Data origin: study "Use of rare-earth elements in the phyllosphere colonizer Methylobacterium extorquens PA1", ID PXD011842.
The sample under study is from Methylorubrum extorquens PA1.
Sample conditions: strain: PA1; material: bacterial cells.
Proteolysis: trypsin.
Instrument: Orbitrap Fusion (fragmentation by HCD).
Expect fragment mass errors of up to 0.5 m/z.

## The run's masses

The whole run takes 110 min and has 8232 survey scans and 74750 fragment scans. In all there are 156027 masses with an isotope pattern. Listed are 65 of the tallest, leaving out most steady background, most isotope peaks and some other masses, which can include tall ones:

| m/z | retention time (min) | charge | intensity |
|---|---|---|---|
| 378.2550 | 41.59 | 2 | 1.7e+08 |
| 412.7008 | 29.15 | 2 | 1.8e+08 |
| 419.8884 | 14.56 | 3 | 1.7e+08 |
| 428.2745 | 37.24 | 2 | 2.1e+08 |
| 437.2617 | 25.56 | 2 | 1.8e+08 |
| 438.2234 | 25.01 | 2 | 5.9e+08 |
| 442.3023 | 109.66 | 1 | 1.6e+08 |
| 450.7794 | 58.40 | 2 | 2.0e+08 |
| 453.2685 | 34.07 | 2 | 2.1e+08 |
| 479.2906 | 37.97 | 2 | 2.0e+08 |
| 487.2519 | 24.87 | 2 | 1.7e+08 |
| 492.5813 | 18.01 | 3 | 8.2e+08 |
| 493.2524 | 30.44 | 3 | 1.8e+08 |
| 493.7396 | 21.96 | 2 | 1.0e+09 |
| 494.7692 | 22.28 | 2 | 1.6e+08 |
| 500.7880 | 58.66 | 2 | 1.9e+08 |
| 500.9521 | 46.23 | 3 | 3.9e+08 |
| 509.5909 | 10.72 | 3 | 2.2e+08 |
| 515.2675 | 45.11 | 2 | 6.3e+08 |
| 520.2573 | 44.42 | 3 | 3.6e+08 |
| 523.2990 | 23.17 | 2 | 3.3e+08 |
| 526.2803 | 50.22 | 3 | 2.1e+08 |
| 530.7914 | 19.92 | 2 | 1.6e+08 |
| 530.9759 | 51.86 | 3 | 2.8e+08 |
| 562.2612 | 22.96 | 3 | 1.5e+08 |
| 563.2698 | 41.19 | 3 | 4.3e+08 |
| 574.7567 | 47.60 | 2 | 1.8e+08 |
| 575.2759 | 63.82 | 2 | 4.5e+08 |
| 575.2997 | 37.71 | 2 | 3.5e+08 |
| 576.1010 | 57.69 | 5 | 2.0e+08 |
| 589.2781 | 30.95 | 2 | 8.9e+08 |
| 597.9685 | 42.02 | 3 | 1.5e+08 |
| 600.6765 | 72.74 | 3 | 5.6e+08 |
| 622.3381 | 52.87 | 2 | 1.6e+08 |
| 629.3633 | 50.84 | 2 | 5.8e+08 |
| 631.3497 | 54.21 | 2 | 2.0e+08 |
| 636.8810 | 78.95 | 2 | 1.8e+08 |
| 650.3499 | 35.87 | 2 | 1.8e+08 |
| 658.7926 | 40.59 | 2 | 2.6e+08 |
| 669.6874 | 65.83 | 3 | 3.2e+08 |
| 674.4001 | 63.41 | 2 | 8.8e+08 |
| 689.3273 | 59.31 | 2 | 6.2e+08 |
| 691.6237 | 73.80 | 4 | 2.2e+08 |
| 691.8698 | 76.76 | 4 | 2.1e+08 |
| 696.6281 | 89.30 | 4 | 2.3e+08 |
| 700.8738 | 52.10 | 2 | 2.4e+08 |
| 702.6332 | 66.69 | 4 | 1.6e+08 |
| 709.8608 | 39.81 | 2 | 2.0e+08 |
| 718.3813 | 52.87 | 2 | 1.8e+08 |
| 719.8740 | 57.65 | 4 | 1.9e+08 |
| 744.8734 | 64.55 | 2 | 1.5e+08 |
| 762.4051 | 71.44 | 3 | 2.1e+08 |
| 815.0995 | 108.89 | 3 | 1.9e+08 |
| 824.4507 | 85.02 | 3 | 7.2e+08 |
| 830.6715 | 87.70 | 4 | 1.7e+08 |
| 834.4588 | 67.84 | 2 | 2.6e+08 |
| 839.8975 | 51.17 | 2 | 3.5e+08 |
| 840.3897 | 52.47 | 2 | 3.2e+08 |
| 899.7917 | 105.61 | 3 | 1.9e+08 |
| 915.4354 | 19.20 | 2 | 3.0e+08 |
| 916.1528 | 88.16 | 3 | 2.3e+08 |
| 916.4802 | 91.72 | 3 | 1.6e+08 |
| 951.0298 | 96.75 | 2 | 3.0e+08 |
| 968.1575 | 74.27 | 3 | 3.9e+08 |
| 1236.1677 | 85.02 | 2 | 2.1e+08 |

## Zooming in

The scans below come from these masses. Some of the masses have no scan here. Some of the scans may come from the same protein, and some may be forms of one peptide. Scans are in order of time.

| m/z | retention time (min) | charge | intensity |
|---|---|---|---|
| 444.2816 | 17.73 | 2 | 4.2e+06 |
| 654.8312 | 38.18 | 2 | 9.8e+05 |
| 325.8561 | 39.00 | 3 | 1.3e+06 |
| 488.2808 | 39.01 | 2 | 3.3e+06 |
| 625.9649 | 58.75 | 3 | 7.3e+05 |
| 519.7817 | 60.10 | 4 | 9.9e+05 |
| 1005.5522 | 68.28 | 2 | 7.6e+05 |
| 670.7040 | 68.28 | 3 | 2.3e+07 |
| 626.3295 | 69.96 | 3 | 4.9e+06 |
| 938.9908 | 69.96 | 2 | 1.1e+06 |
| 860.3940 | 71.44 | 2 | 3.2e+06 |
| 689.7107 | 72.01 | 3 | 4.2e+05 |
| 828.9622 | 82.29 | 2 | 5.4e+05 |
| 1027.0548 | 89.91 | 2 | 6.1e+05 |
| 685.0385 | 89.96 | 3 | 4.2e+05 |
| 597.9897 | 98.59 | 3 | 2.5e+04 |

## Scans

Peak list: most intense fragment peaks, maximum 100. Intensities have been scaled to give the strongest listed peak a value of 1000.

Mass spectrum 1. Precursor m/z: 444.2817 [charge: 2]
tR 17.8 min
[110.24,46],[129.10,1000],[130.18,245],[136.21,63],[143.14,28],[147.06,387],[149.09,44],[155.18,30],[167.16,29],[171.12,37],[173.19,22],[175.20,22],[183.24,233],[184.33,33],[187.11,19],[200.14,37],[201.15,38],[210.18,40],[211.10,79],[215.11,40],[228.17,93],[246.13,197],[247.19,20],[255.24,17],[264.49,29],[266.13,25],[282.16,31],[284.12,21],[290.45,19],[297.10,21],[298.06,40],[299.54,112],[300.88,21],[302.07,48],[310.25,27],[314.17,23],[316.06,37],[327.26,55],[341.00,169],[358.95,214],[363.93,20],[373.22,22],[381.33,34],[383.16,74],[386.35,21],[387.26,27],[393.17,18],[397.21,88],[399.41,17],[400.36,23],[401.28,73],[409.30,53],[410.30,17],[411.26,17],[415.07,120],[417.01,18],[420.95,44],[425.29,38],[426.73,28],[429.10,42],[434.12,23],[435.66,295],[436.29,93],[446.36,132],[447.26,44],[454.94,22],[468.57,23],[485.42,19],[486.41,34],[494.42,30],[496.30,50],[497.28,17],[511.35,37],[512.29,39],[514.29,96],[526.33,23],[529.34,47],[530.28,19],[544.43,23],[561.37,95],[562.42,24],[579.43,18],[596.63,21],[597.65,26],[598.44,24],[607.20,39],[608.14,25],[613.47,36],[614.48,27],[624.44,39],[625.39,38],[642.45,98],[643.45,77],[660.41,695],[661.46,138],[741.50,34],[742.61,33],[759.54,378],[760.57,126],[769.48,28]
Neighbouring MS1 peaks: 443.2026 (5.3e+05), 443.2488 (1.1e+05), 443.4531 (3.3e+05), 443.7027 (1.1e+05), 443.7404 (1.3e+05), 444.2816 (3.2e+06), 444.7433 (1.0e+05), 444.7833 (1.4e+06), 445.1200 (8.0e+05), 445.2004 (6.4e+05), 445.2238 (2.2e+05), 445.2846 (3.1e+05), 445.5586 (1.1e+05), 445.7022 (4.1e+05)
Peptide: KVVDSIVK
Assignment confidence: 0.99
Fragment assignments: y1-H2O 129.10 | y1 147.06 | a2 200.14 | b2-H2O 210.18 | b2-NH3 211.10 | b2 228.17 | y2 246.13 | b3-NH3 310.25 | b3 327.26 | b4-NH3 425.29 | y4 446.36 | y4 13C 447.26 | b5-H2O 511.35 | b5-NH3 512.29 | b5 529.34 | b5 13C 530.28 | y5 561.37 | y5 13C 562.42 | b6-H2O 624.44 | b6 642.45 | y6 660.41 | y6 13C 661.46 | y7 759.54 | y7 13C 760.57

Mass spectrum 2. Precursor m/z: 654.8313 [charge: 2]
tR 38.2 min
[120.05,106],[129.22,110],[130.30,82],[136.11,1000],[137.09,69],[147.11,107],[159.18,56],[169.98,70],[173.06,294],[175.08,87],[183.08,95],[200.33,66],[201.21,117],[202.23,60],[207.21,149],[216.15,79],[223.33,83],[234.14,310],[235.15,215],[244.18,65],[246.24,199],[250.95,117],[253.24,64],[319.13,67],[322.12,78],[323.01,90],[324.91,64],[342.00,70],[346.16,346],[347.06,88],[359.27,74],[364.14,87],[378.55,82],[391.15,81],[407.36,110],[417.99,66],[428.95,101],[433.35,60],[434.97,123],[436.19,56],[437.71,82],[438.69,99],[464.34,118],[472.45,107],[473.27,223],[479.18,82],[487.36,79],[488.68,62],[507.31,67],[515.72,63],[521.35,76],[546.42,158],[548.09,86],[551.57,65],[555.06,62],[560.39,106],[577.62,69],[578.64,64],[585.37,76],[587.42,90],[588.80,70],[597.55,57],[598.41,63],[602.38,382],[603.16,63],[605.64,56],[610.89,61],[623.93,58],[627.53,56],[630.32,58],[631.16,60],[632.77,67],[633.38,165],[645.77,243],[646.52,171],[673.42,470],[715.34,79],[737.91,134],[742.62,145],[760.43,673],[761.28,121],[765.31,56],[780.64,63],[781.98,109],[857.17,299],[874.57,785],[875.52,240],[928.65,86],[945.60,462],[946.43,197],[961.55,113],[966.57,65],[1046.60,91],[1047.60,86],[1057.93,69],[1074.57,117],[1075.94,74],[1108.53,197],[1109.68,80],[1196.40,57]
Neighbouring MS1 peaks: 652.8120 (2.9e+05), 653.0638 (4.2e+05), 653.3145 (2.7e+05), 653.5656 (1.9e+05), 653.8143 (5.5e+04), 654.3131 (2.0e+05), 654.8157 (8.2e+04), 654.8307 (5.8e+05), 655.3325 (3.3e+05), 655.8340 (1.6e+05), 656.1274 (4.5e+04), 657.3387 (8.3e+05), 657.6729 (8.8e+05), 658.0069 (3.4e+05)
Peptide: LSYANSAENIAR
Assignment confidence: 0.99
Fragment assignments: imm(Y) 136.11 | a2 173.06 | y1 175.08 | b2-H2O 183.08 | b2 201.21 | y2 246.24 | b3-H2O 346.16 | y3 359.27 | b3 364.14 | a4 407.36 | y8^2+ 437.71 | y4 473.27 | a5 521.35 | y10^2+ 555.06 | y5-NH3 585.37 | y11^2+ 598.41 | y5 602.38 | precursor-H2O^2+ 645.77 | y6 673.42 | y7 760.43 | y7 13C 761.28 | y8 874.57 | y8 13C 875.52 | y9 945.60 | y9 13C 946.43 | b10-NH3 1046.60 | y10 1108.53 | y10 13C 1109.68

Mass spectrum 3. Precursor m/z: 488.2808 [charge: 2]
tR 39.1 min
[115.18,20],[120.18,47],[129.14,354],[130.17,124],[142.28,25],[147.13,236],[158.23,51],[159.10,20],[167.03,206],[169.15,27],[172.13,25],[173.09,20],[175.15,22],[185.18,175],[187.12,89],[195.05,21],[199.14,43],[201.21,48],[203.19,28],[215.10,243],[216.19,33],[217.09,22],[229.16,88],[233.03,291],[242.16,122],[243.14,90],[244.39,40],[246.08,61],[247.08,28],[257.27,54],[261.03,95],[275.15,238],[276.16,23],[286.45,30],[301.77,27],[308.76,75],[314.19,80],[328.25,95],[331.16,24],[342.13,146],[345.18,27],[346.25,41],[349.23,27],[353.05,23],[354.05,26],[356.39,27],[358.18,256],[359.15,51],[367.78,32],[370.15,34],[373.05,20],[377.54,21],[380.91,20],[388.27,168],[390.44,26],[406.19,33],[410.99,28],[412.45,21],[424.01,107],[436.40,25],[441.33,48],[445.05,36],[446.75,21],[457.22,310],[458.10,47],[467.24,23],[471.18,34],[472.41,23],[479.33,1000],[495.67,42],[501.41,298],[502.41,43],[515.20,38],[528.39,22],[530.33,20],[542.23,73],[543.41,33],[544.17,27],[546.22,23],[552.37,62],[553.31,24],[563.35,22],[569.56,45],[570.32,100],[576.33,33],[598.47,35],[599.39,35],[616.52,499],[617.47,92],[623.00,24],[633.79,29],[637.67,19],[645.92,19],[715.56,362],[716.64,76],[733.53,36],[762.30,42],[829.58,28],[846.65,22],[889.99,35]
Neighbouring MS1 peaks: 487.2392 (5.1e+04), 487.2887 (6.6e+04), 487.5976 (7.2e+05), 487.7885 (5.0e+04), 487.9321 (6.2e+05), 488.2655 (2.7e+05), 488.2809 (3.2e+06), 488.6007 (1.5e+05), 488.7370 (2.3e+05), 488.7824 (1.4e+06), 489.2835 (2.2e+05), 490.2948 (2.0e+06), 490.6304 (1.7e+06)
Peptide: EMVDLLKK
Assignment confidence: 0.99
Fragment assignments: y1-H2O 129.14 | y1 147.13 | a2 233.03 | b2 261.03 | y2 275.15 | b3-H2O 342.13 | y6^2+ 358.18 | y3 388.27 | y7^2+ 424.01 | b4-H2O 457.22 | b4-H2O 13C 458.10 | precursor-H2O^2+ 479.33 | y4 501.41 | y4 13C 502.41 | b5-H2O 570.32 | y5-H2O 598.47 | y5 616.52 | y5 13C 617.47 | y6 715.56 | y6 13C 716.64

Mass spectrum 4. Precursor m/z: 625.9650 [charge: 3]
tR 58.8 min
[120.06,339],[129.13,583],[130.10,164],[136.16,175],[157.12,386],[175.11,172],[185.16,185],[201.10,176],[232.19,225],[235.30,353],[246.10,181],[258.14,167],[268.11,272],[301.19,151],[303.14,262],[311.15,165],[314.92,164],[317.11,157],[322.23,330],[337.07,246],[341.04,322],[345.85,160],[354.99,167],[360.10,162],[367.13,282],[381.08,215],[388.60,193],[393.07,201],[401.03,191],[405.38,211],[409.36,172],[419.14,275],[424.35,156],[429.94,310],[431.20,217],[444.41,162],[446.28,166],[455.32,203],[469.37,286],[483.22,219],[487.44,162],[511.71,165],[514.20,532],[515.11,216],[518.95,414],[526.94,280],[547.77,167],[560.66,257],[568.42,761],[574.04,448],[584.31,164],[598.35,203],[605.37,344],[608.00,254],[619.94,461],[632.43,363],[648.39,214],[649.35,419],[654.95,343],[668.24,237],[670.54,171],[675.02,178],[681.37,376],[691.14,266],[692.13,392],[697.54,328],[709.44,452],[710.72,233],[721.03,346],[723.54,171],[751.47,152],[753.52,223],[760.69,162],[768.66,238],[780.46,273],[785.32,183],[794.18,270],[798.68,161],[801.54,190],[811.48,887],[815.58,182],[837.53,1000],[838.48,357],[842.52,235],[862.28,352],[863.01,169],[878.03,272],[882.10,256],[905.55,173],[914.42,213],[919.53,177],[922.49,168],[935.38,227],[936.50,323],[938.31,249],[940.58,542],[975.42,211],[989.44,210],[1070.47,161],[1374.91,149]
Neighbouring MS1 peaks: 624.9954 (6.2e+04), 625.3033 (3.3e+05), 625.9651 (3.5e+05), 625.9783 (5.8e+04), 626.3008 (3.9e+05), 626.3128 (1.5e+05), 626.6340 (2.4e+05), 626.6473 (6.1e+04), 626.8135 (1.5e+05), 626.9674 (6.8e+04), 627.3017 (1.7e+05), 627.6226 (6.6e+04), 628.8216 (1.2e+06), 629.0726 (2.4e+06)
Peptide: RGMGSGYAGVENEVFFR
Assignment confidence: 0.99
Fragment assignments: imm(F) 120.06 | a1 129.13 | imm(Y) 136.16 | y1-H2O 157.12 | y1 175.11 | y3^2+ 235.30 | y2 322.23 | y3 469.37 | y4 568.42 | y10^2+ 584.31 | b13^2+ 654.95 | y5 697.54 | b7 709.44 | b8 780.46 | y6 811.48 | b9 837.53 | b9 13C 838.48 | b16-H2O^2+ 842.52 | b10 936.50 | y7 940.58

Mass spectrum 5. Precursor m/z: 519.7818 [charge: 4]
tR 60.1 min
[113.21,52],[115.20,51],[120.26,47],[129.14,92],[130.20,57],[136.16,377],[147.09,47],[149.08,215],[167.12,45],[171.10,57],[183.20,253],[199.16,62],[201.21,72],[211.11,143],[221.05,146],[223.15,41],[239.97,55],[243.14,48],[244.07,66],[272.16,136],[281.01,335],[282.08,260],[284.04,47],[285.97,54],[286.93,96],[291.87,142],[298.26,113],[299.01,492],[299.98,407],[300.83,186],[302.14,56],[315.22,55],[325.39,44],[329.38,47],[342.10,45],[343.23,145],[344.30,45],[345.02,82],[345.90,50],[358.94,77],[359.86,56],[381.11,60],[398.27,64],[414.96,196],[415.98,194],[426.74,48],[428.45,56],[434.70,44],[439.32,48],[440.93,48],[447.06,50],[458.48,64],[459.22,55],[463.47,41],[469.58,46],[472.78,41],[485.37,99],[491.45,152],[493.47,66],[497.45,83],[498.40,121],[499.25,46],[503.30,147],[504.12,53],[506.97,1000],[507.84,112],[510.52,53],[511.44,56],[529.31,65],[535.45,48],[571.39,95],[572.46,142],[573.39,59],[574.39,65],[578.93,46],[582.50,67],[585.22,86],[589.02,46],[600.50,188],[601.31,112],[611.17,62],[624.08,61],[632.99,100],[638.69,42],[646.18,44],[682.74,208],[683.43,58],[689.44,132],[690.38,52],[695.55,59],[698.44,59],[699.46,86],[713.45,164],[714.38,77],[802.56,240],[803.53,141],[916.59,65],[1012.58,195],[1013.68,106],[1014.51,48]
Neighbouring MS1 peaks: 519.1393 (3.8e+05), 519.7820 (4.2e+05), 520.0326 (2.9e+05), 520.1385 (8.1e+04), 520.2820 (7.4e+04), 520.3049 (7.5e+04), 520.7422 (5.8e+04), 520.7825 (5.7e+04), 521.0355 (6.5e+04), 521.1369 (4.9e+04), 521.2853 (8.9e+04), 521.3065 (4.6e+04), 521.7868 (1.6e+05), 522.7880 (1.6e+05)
Peptide: TDKASPIYGMPILDVEKAK
Assignment confidence: 0.99
Fragment assignments: y1-H2O 129.14 | imm(Y) 136.16 | y1 147.09 | b2-H2O 199.16 | b4-H2O 398.27 | b5-H2O 485.37 | b5 503.30 | b5 13C 504.12 | y9^2+ 506.97 | y5 574.39 | b6 600.50 | y12^2+ 682.74 | y6 689.44 | y6 13C 690.38 | b7 713.45 | b7 13C 714.38 | y7 802.56 | y7 13C 803.53 | y9 1012.58 | y9 13C 1013.68

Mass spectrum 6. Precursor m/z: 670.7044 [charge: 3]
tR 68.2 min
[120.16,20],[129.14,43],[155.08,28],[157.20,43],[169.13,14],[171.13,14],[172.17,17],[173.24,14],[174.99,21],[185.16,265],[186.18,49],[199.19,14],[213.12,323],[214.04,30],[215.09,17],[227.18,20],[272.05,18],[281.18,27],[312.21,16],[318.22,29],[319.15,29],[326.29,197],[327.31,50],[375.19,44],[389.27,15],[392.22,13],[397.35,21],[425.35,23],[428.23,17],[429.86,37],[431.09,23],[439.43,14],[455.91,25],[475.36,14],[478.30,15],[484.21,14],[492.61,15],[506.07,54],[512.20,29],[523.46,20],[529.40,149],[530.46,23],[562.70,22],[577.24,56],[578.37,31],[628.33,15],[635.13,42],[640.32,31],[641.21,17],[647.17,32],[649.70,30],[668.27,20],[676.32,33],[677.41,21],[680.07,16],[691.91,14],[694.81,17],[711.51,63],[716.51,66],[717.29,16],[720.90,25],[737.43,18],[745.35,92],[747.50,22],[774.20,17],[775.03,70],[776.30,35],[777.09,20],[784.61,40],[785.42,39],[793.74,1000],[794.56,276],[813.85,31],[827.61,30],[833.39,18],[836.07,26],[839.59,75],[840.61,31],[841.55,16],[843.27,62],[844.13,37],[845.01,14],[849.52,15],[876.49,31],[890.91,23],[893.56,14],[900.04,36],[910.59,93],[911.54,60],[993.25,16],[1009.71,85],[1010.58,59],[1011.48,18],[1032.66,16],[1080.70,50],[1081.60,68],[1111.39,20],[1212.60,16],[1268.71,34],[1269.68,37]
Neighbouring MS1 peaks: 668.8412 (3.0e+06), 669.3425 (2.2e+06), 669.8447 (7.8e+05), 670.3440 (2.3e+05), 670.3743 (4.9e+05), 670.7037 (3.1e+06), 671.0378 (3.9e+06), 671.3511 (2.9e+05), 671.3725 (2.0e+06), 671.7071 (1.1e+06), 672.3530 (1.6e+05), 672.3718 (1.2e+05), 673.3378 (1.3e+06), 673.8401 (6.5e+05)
Peptide: VIIVPGYGMAVAQAQHSLR
Assignment confidence: 0.99
Fragment assignments: y1-H2O 157.20 | a2 185.16 | b2 213.12 | b3 326.29 | b4 425.35 | y8^2+ 455.91 | y15^3+ 529.40 | y12^2+ 635.13 | y6 711.51 | y13^2+ 716.51 | y14^2+ 745.35 | y15^2+ 793.74 | y7 839.59 | y7 13C 840.61 | y16^2+ 843.27 | y8 910.59 | y8 13C 911.54 | y9 1009.71 | y9 13C 1010.58 | y10 1080.70 | y12 1268.71

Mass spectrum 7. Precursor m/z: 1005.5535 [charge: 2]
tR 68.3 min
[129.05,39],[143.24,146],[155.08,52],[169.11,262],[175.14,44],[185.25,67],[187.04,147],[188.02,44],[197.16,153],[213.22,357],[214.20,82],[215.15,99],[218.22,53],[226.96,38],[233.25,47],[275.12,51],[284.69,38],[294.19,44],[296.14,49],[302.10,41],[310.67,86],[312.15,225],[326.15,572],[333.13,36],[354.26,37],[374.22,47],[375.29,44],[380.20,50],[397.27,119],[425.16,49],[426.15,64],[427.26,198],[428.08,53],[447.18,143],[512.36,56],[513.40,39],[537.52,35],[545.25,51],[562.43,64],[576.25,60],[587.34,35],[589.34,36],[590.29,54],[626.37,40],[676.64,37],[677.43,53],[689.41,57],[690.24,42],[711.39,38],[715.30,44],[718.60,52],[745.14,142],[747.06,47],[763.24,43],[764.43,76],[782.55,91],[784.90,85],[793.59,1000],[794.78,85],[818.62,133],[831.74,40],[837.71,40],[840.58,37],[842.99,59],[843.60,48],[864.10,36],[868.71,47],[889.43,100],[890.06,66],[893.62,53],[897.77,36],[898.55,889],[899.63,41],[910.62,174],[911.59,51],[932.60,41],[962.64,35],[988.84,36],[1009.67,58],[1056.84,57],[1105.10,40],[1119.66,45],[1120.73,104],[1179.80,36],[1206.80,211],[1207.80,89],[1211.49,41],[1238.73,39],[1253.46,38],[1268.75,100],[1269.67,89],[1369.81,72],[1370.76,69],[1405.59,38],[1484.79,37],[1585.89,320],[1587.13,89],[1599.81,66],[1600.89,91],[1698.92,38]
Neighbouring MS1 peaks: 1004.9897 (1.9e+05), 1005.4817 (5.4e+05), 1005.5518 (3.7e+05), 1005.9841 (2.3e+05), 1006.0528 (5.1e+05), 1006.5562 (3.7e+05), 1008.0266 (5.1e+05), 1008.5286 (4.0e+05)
The same neutral mass as scan 6, in a different charge state and at about the same time. Shared peaks include scan 6's b3, y6, y8, y9, y12, y14^2+, y15^2+ and y16^2+.
Peptide: VIIVPGYGMAVAQAQHSLR
Assignment confidence: 0.99
Fragment assignments: y1 175.14 | a2 185.25 | b2 213.22 | b3 326.15 | y3 375.29 | a4 397.27 | y4 512.36 | y6 711.39 | y14^2+ 745.14 | b8-NH3 782.55 | y15^2+ 793.59 | b16^2+ 818.62 | y16^2+ 842.99 | y8-NH3 893.62 | y8 910.62 | y8 13C 911.59 | y9 1009.67 | y12 1268.75 | y12 13C 1269.67 | y15 1585.89

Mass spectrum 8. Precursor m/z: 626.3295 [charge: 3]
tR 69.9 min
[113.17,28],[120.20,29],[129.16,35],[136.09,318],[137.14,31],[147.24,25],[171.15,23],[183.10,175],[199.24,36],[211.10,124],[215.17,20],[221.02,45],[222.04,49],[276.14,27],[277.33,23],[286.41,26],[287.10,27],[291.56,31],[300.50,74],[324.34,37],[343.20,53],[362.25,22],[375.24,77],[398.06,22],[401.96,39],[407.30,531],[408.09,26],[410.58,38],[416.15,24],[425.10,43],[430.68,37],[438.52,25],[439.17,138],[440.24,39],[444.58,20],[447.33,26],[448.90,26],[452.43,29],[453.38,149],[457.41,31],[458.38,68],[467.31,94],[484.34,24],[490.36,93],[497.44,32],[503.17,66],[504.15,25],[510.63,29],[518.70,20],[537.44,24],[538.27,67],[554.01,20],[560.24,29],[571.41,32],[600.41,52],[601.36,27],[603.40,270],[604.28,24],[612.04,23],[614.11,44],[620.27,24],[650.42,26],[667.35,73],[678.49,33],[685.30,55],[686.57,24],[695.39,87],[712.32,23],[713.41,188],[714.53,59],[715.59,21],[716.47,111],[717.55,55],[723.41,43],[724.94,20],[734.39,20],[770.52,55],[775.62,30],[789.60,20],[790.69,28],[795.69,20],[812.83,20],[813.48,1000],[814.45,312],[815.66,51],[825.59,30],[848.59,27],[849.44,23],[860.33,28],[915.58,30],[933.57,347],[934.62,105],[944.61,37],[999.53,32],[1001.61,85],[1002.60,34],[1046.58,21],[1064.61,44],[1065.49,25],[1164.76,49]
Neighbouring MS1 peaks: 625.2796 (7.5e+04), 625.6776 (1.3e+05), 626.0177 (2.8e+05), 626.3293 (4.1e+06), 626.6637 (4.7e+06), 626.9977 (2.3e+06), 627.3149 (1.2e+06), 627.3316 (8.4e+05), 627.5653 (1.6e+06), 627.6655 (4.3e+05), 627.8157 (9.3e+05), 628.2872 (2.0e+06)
Against scan 5, the neutral mass is about 199.13 Da lighter. Shared peaks include scan 5's b6, b7 and y1. Moved by the same mass, divided by the ion's charge: scan 5's y5 to 375.24 (y3 here), y6 to 490.36 (y4 here), y7 to 603.40 (y5 here), y9 to 813.48 (y7 here), y9^2+ to 407.30 (y7^2+ here).
Peptide: TDKASPIYGMPILDVEK
Assignment confidence: 0.99
Fragment assignments: y1-H2O 129.16 | imm(Y) 136.09 | y1 147.24 | y2 276.14 | y3 375.24 | y7^2+ 407.30 | b8^2+ 439.17 | b9^2+ 467.31 | y4 490.36 | b6 600.41 | b6 13C 601.36 | y5 603.40 | y5 13C 604.28 | b7-H2O 695.39 | b7 713.41 | b7 13C 714.53 | y6 716.47 | y6 13C 717.55 | y7 813.48 | y7 13C 814.45 | b9 933.57 | b9 13C 934.62 | y8 944.61 | y9 1001.61 | y9 13C 1002.60 | b10-H2O 1046.58 | b10 1064.61 | b10 13C 1065.49

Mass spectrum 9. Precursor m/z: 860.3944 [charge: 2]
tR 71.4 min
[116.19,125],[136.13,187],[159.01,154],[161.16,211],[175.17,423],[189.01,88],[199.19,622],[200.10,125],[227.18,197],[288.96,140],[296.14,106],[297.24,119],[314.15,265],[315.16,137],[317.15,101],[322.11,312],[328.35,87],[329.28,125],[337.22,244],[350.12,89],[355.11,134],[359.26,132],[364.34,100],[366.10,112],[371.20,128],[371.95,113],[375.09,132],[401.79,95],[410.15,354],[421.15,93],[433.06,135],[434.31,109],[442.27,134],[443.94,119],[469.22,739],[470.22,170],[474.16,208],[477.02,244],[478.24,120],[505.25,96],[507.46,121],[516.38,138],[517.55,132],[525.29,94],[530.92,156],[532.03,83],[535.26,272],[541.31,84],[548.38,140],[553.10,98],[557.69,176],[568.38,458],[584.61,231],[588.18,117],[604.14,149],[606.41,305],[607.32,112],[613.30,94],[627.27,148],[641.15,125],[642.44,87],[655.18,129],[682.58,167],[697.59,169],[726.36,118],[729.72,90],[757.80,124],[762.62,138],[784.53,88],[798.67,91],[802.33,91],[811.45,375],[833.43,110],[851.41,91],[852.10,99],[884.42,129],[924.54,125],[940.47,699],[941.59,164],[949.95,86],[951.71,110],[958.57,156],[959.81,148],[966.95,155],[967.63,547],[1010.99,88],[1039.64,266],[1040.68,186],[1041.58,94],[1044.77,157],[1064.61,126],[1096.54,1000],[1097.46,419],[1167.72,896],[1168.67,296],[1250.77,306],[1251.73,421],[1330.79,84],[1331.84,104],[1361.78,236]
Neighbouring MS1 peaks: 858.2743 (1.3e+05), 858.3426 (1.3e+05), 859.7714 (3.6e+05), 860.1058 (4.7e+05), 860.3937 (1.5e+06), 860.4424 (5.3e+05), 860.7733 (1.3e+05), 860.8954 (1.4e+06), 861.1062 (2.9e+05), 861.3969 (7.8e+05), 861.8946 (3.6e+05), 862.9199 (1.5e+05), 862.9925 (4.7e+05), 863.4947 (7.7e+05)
Relative to scan 4, the neutral mass is about 156.10 Da lighter. Shared peaks include scan 4's y1, y2, y3, y4, y5, y6, y7 and y10^2+. Shifted by that mass: scan 4's b7 to 553.10 (b6 here).
Peptide: GMGSGYAGVENEVFFR
Assignment confidence: 0.99
Fragment assignments: imm(Y) 136.13 | a2 161.16 | y1 175.17 | b2 189.01 | y2 322.11 | y3 469.22 | y3 13C 470.22 | a6 525.29 | b6-H2O 535.26 | b6 553.10 | y4 568.38 | y10^2+ 584.61 | b7-H2O 606.41 | b7-H2O 13C 607.32 | y5 697.59 | y6 811.45 | precursor-H2O^2+ 851.41 | y7 940.47 | y7 13C 941.59 | y8 1039.64 | y8 13C 1040.68 | y9 1096.54 | y9 13C 1097.46 | y10 1167.72 | y10 13C 1168.67 | b13 1251.73 | y11 1330.79

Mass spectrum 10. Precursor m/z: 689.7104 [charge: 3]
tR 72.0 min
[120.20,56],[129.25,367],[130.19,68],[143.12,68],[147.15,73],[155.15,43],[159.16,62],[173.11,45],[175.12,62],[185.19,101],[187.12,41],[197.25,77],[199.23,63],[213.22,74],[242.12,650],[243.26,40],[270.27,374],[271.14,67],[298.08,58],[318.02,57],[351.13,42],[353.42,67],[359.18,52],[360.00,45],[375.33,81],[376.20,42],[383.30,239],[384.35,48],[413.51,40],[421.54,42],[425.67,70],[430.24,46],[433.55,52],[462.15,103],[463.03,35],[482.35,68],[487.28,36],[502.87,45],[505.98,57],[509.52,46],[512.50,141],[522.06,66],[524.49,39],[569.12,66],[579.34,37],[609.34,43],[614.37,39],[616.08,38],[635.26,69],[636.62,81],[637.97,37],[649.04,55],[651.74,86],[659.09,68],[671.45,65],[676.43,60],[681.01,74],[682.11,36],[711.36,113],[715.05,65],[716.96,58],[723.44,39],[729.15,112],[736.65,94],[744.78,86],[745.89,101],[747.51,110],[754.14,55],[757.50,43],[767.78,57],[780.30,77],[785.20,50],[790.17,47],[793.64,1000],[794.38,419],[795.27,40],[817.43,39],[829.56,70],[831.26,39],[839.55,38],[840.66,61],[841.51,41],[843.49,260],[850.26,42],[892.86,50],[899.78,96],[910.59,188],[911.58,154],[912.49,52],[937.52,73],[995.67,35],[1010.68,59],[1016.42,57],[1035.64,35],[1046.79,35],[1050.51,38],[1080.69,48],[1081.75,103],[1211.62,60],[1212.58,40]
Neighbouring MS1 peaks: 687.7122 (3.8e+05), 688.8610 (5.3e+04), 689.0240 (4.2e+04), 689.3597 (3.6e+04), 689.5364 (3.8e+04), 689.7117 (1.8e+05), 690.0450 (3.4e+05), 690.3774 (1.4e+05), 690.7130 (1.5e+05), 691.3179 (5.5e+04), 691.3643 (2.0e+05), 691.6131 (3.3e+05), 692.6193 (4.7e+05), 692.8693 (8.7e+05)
Compared with scan 7, this peptide measures about 57.02 Da heavier. The peaks in common include that scan's y1, y3, y4, y6, y8, y14^2+ and y15^2+. Moved by the same mass: that scan's b2 to 270.27, b3 to 383.30.
Peptide: (cam)-VIIVPGYGMAVAQAQHSLR
Assignment confidence: 0.70
Also possible: something else (0.30)
Fragment assignments: a1 129.25 | y1 175.12 | a2 242.12 | b2 270.27 | y3 375.33 | b3 383.30 | b3 13C 384.35 | b4 482.35 | y4 512.50 | b6 636.62 | y6 711.36 | y14^2+ 744.78 | y15^2+ 793.64 | y7 839.55 | y17^2+ 899.78 | y8 910.59 | y10 1080.69

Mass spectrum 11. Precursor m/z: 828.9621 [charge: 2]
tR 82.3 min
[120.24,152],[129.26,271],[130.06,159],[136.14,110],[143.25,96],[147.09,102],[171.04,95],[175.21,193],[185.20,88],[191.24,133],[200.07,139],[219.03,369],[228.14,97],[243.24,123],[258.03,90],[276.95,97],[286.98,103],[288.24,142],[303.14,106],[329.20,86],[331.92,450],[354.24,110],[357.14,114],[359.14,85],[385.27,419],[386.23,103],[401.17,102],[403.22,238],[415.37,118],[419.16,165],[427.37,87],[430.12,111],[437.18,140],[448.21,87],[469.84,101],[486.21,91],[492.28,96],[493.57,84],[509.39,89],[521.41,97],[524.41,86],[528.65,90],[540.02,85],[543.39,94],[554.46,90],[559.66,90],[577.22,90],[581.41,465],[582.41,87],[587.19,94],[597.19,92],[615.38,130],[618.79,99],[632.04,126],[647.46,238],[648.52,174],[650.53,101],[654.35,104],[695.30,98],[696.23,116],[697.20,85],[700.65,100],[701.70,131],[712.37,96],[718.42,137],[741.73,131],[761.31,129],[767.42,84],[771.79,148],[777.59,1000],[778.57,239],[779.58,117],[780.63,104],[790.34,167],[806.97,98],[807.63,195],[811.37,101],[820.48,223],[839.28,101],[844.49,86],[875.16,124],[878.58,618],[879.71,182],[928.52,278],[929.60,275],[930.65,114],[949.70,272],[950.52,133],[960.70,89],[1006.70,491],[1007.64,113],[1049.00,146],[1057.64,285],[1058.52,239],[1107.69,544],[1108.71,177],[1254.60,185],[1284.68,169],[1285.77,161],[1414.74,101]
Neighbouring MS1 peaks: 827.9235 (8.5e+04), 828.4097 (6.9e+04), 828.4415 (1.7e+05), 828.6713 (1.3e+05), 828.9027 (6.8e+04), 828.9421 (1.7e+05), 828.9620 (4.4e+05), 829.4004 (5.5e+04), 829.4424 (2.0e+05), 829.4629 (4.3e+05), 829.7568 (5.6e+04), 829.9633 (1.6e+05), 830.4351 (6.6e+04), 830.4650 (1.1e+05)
Peptide: SMIAFTGATPVPVPIR
Assignment confidence: 0.99
Fragment assignments: imm(F) 120.24 | y1 175.21 | a2 191.24 | b2 219.03 | y2 288.24 | y3 385.27 | y3 13C 386.23 | b4 403.22 | y11^2+ 554.46 | y5 581.41 | y5 13C 582.41 | b8-H2O 761.31 | y7 777.59 | y7 13C 778.57 | y8 878.58 | y8 13C 879.71 | y9 949.70 | y9 13C 950.52 | y10 1006.70 | y10 13C 1007.64 | y11 1107.69 | y11 13C 1108.71 | y12 or b13-H2O 1254.60

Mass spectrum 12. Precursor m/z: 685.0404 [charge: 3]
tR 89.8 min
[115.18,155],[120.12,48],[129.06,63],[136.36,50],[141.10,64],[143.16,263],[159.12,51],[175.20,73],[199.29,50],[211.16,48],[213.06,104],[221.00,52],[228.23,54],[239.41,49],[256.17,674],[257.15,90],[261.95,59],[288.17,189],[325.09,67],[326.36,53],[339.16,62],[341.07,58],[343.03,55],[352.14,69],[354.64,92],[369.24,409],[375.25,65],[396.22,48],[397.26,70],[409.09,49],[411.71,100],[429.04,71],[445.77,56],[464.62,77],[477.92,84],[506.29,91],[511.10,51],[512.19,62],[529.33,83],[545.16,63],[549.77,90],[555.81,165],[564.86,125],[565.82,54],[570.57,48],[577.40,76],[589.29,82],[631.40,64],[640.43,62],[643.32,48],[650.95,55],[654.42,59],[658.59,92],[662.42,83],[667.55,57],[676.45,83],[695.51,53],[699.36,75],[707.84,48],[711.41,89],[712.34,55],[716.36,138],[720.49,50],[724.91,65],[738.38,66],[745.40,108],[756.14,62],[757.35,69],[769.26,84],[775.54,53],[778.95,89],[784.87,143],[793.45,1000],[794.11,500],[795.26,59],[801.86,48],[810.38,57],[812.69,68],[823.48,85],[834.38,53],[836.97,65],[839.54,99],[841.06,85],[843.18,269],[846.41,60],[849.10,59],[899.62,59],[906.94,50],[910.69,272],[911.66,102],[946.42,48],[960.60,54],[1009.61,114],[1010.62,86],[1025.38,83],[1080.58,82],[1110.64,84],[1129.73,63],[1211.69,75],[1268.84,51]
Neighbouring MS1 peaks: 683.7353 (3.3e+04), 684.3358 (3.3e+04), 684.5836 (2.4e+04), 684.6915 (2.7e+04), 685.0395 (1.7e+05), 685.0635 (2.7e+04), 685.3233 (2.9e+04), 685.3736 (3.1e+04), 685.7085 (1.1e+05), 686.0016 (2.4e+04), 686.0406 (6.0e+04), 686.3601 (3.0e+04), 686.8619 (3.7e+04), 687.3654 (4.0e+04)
Relative to scan 7, this peptide measures about 43.01 Da heavier. Recurring here: that scan's y1, y3, y6, y9, y15^2+ and y16^2+. Shifted by that mass: scan 7's b2 to 256.17, b3 to 369.24.
Peptide: (carb)-VIIVPGYGMAVAQAQHSLR
Assignment confidence: 0.90
Fragment assignments: a1 115.18 | b1 143.16 | y1 175.20 | a2 228.23 | b2 256.17 | y2 288.17 | b3 369.24 | y3 375.25 | y15^3+ 529.33 | y5 640.43 | y6 711.41 | y13^2+ 716.36 | y15^2+ 793.45 | y7 839.54 | y16^2+ 843.18 | y17^2+ 899.62 | y9 1009.61 | y9 13C 1010.62 | y10 1080.58 | y11 1211.69

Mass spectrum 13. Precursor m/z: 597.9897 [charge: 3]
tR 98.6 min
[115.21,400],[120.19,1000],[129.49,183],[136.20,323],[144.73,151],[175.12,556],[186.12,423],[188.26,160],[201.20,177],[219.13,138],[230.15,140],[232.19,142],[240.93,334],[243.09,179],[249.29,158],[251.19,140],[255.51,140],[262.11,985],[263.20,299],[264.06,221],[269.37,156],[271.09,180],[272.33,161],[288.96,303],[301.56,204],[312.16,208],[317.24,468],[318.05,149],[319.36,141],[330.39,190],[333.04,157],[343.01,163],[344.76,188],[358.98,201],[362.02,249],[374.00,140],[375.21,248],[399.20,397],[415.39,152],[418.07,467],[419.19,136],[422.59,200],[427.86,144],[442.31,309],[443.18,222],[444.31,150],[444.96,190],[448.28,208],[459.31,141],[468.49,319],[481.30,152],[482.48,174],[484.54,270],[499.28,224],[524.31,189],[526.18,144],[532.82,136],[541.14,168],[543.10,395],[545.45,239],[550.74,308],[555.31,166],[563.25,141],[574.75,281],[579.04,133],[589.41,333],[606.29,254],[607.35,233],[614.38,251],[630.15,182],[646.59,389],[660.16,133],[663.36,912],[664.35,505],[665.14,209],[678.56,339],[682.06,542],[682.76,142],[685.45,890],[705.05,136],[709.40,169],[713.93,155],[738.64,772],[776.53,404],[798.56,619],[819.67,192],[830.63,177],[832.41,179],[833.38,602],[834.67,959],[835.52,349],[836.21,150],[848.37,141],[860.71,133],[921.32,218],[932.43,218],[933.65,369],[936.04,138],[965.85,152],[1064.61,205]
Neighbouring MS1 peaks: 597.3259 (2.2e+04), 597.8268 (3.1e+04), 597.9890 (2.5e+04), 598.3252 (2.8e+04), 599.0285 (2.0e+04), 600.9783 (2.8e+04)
Peptide: (carb)-AAMLAGAVEHLAATPGIR
Assignment confidence: 0.85
Also possible: something else (0.15)
Fragment assignments: b1 115.21 | y1 175.12 | b2 186.12 | b3 317.24 | y4 442.31 | y9^2+ 468.49 | y10^2+ 532.82 | b11-H2O^2+ 545.45 | y6 614.38 | y13^2+ 646.59 | y14^2+ 682.06 | y7 685.45 | y15^2+ 738.64 | y8 798.56 | y10 1064.61

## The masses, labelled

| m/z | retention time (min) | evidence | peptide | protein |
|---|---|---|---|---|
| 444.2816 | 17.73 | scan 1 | KVVDSIVK | pntB |
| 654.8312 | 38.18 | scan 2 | LSYANSAENIAR | Aminotransferase (A0A1S1P6K1) |
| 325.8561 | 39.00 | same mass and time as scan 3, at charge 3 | EMVDLLKK | pntB |
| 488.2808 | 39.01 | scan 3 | EMVDLLKK | pntB |
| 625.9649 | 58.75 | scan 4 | RGMGSGYAGVENEVFFR | pntB |
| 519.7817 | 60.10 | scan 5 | TDKASPIYGMPILDVEKAK | pntB |
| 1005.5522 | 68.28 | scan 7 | VIIVPGYGMAVAQAQHSLR | pntB |
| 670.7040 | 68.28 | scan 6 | VIIVPGYGMAVAQAQHSLR | pntB |
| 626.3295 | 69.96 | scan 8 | TDKASPIYGMPILDVEK | pntB |
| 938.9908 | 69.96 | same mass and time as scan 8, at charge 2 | TDKASPIYGMPILDVEK | pntB |
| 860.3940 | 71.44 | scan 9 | GMGSGYAGVENEVFFR | pntB |
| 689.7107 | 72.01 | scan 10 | (cam)-VIIVPGYGMAVAQAQHSLR (uncertain) | pntB, if the peptide is right |
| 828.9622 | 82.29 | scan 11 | SMIAFTGATPVPVPIR | Aminotransferase (A0A1S1P6K1) |
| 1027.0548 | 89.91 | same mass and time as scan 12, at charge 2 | (carb)-VIIVPGYGMAVAQAQHSLR | pntB |
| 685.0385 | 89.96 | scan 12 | (carb)-VIIVPGYGMAVAQAQHSLR | pntB |
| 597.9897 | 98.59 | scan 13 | (carb)-AAMLAGAVEHLAATPGIR | folK |

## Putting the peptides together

- Scans 1, 3, 4, 5, 6, 7, 8, 9 and 12: 7 peptides of NAD(P) transhydrogenase subunit beta (pntB, A0A1S1P869, Methylorubrum extorquens). These scans cover residues 313-339, 404-422, 429-445 and 457-464 of its 466 residues. Scan 10 may belong here too.
- Scans 2 and 11: 2 peptides of Aminotransferase (BK022_06890, A0A1S1P6K1, Methylorubrum extorquens). These scans cover residues 130-145 and 367-378 of its 393 residues.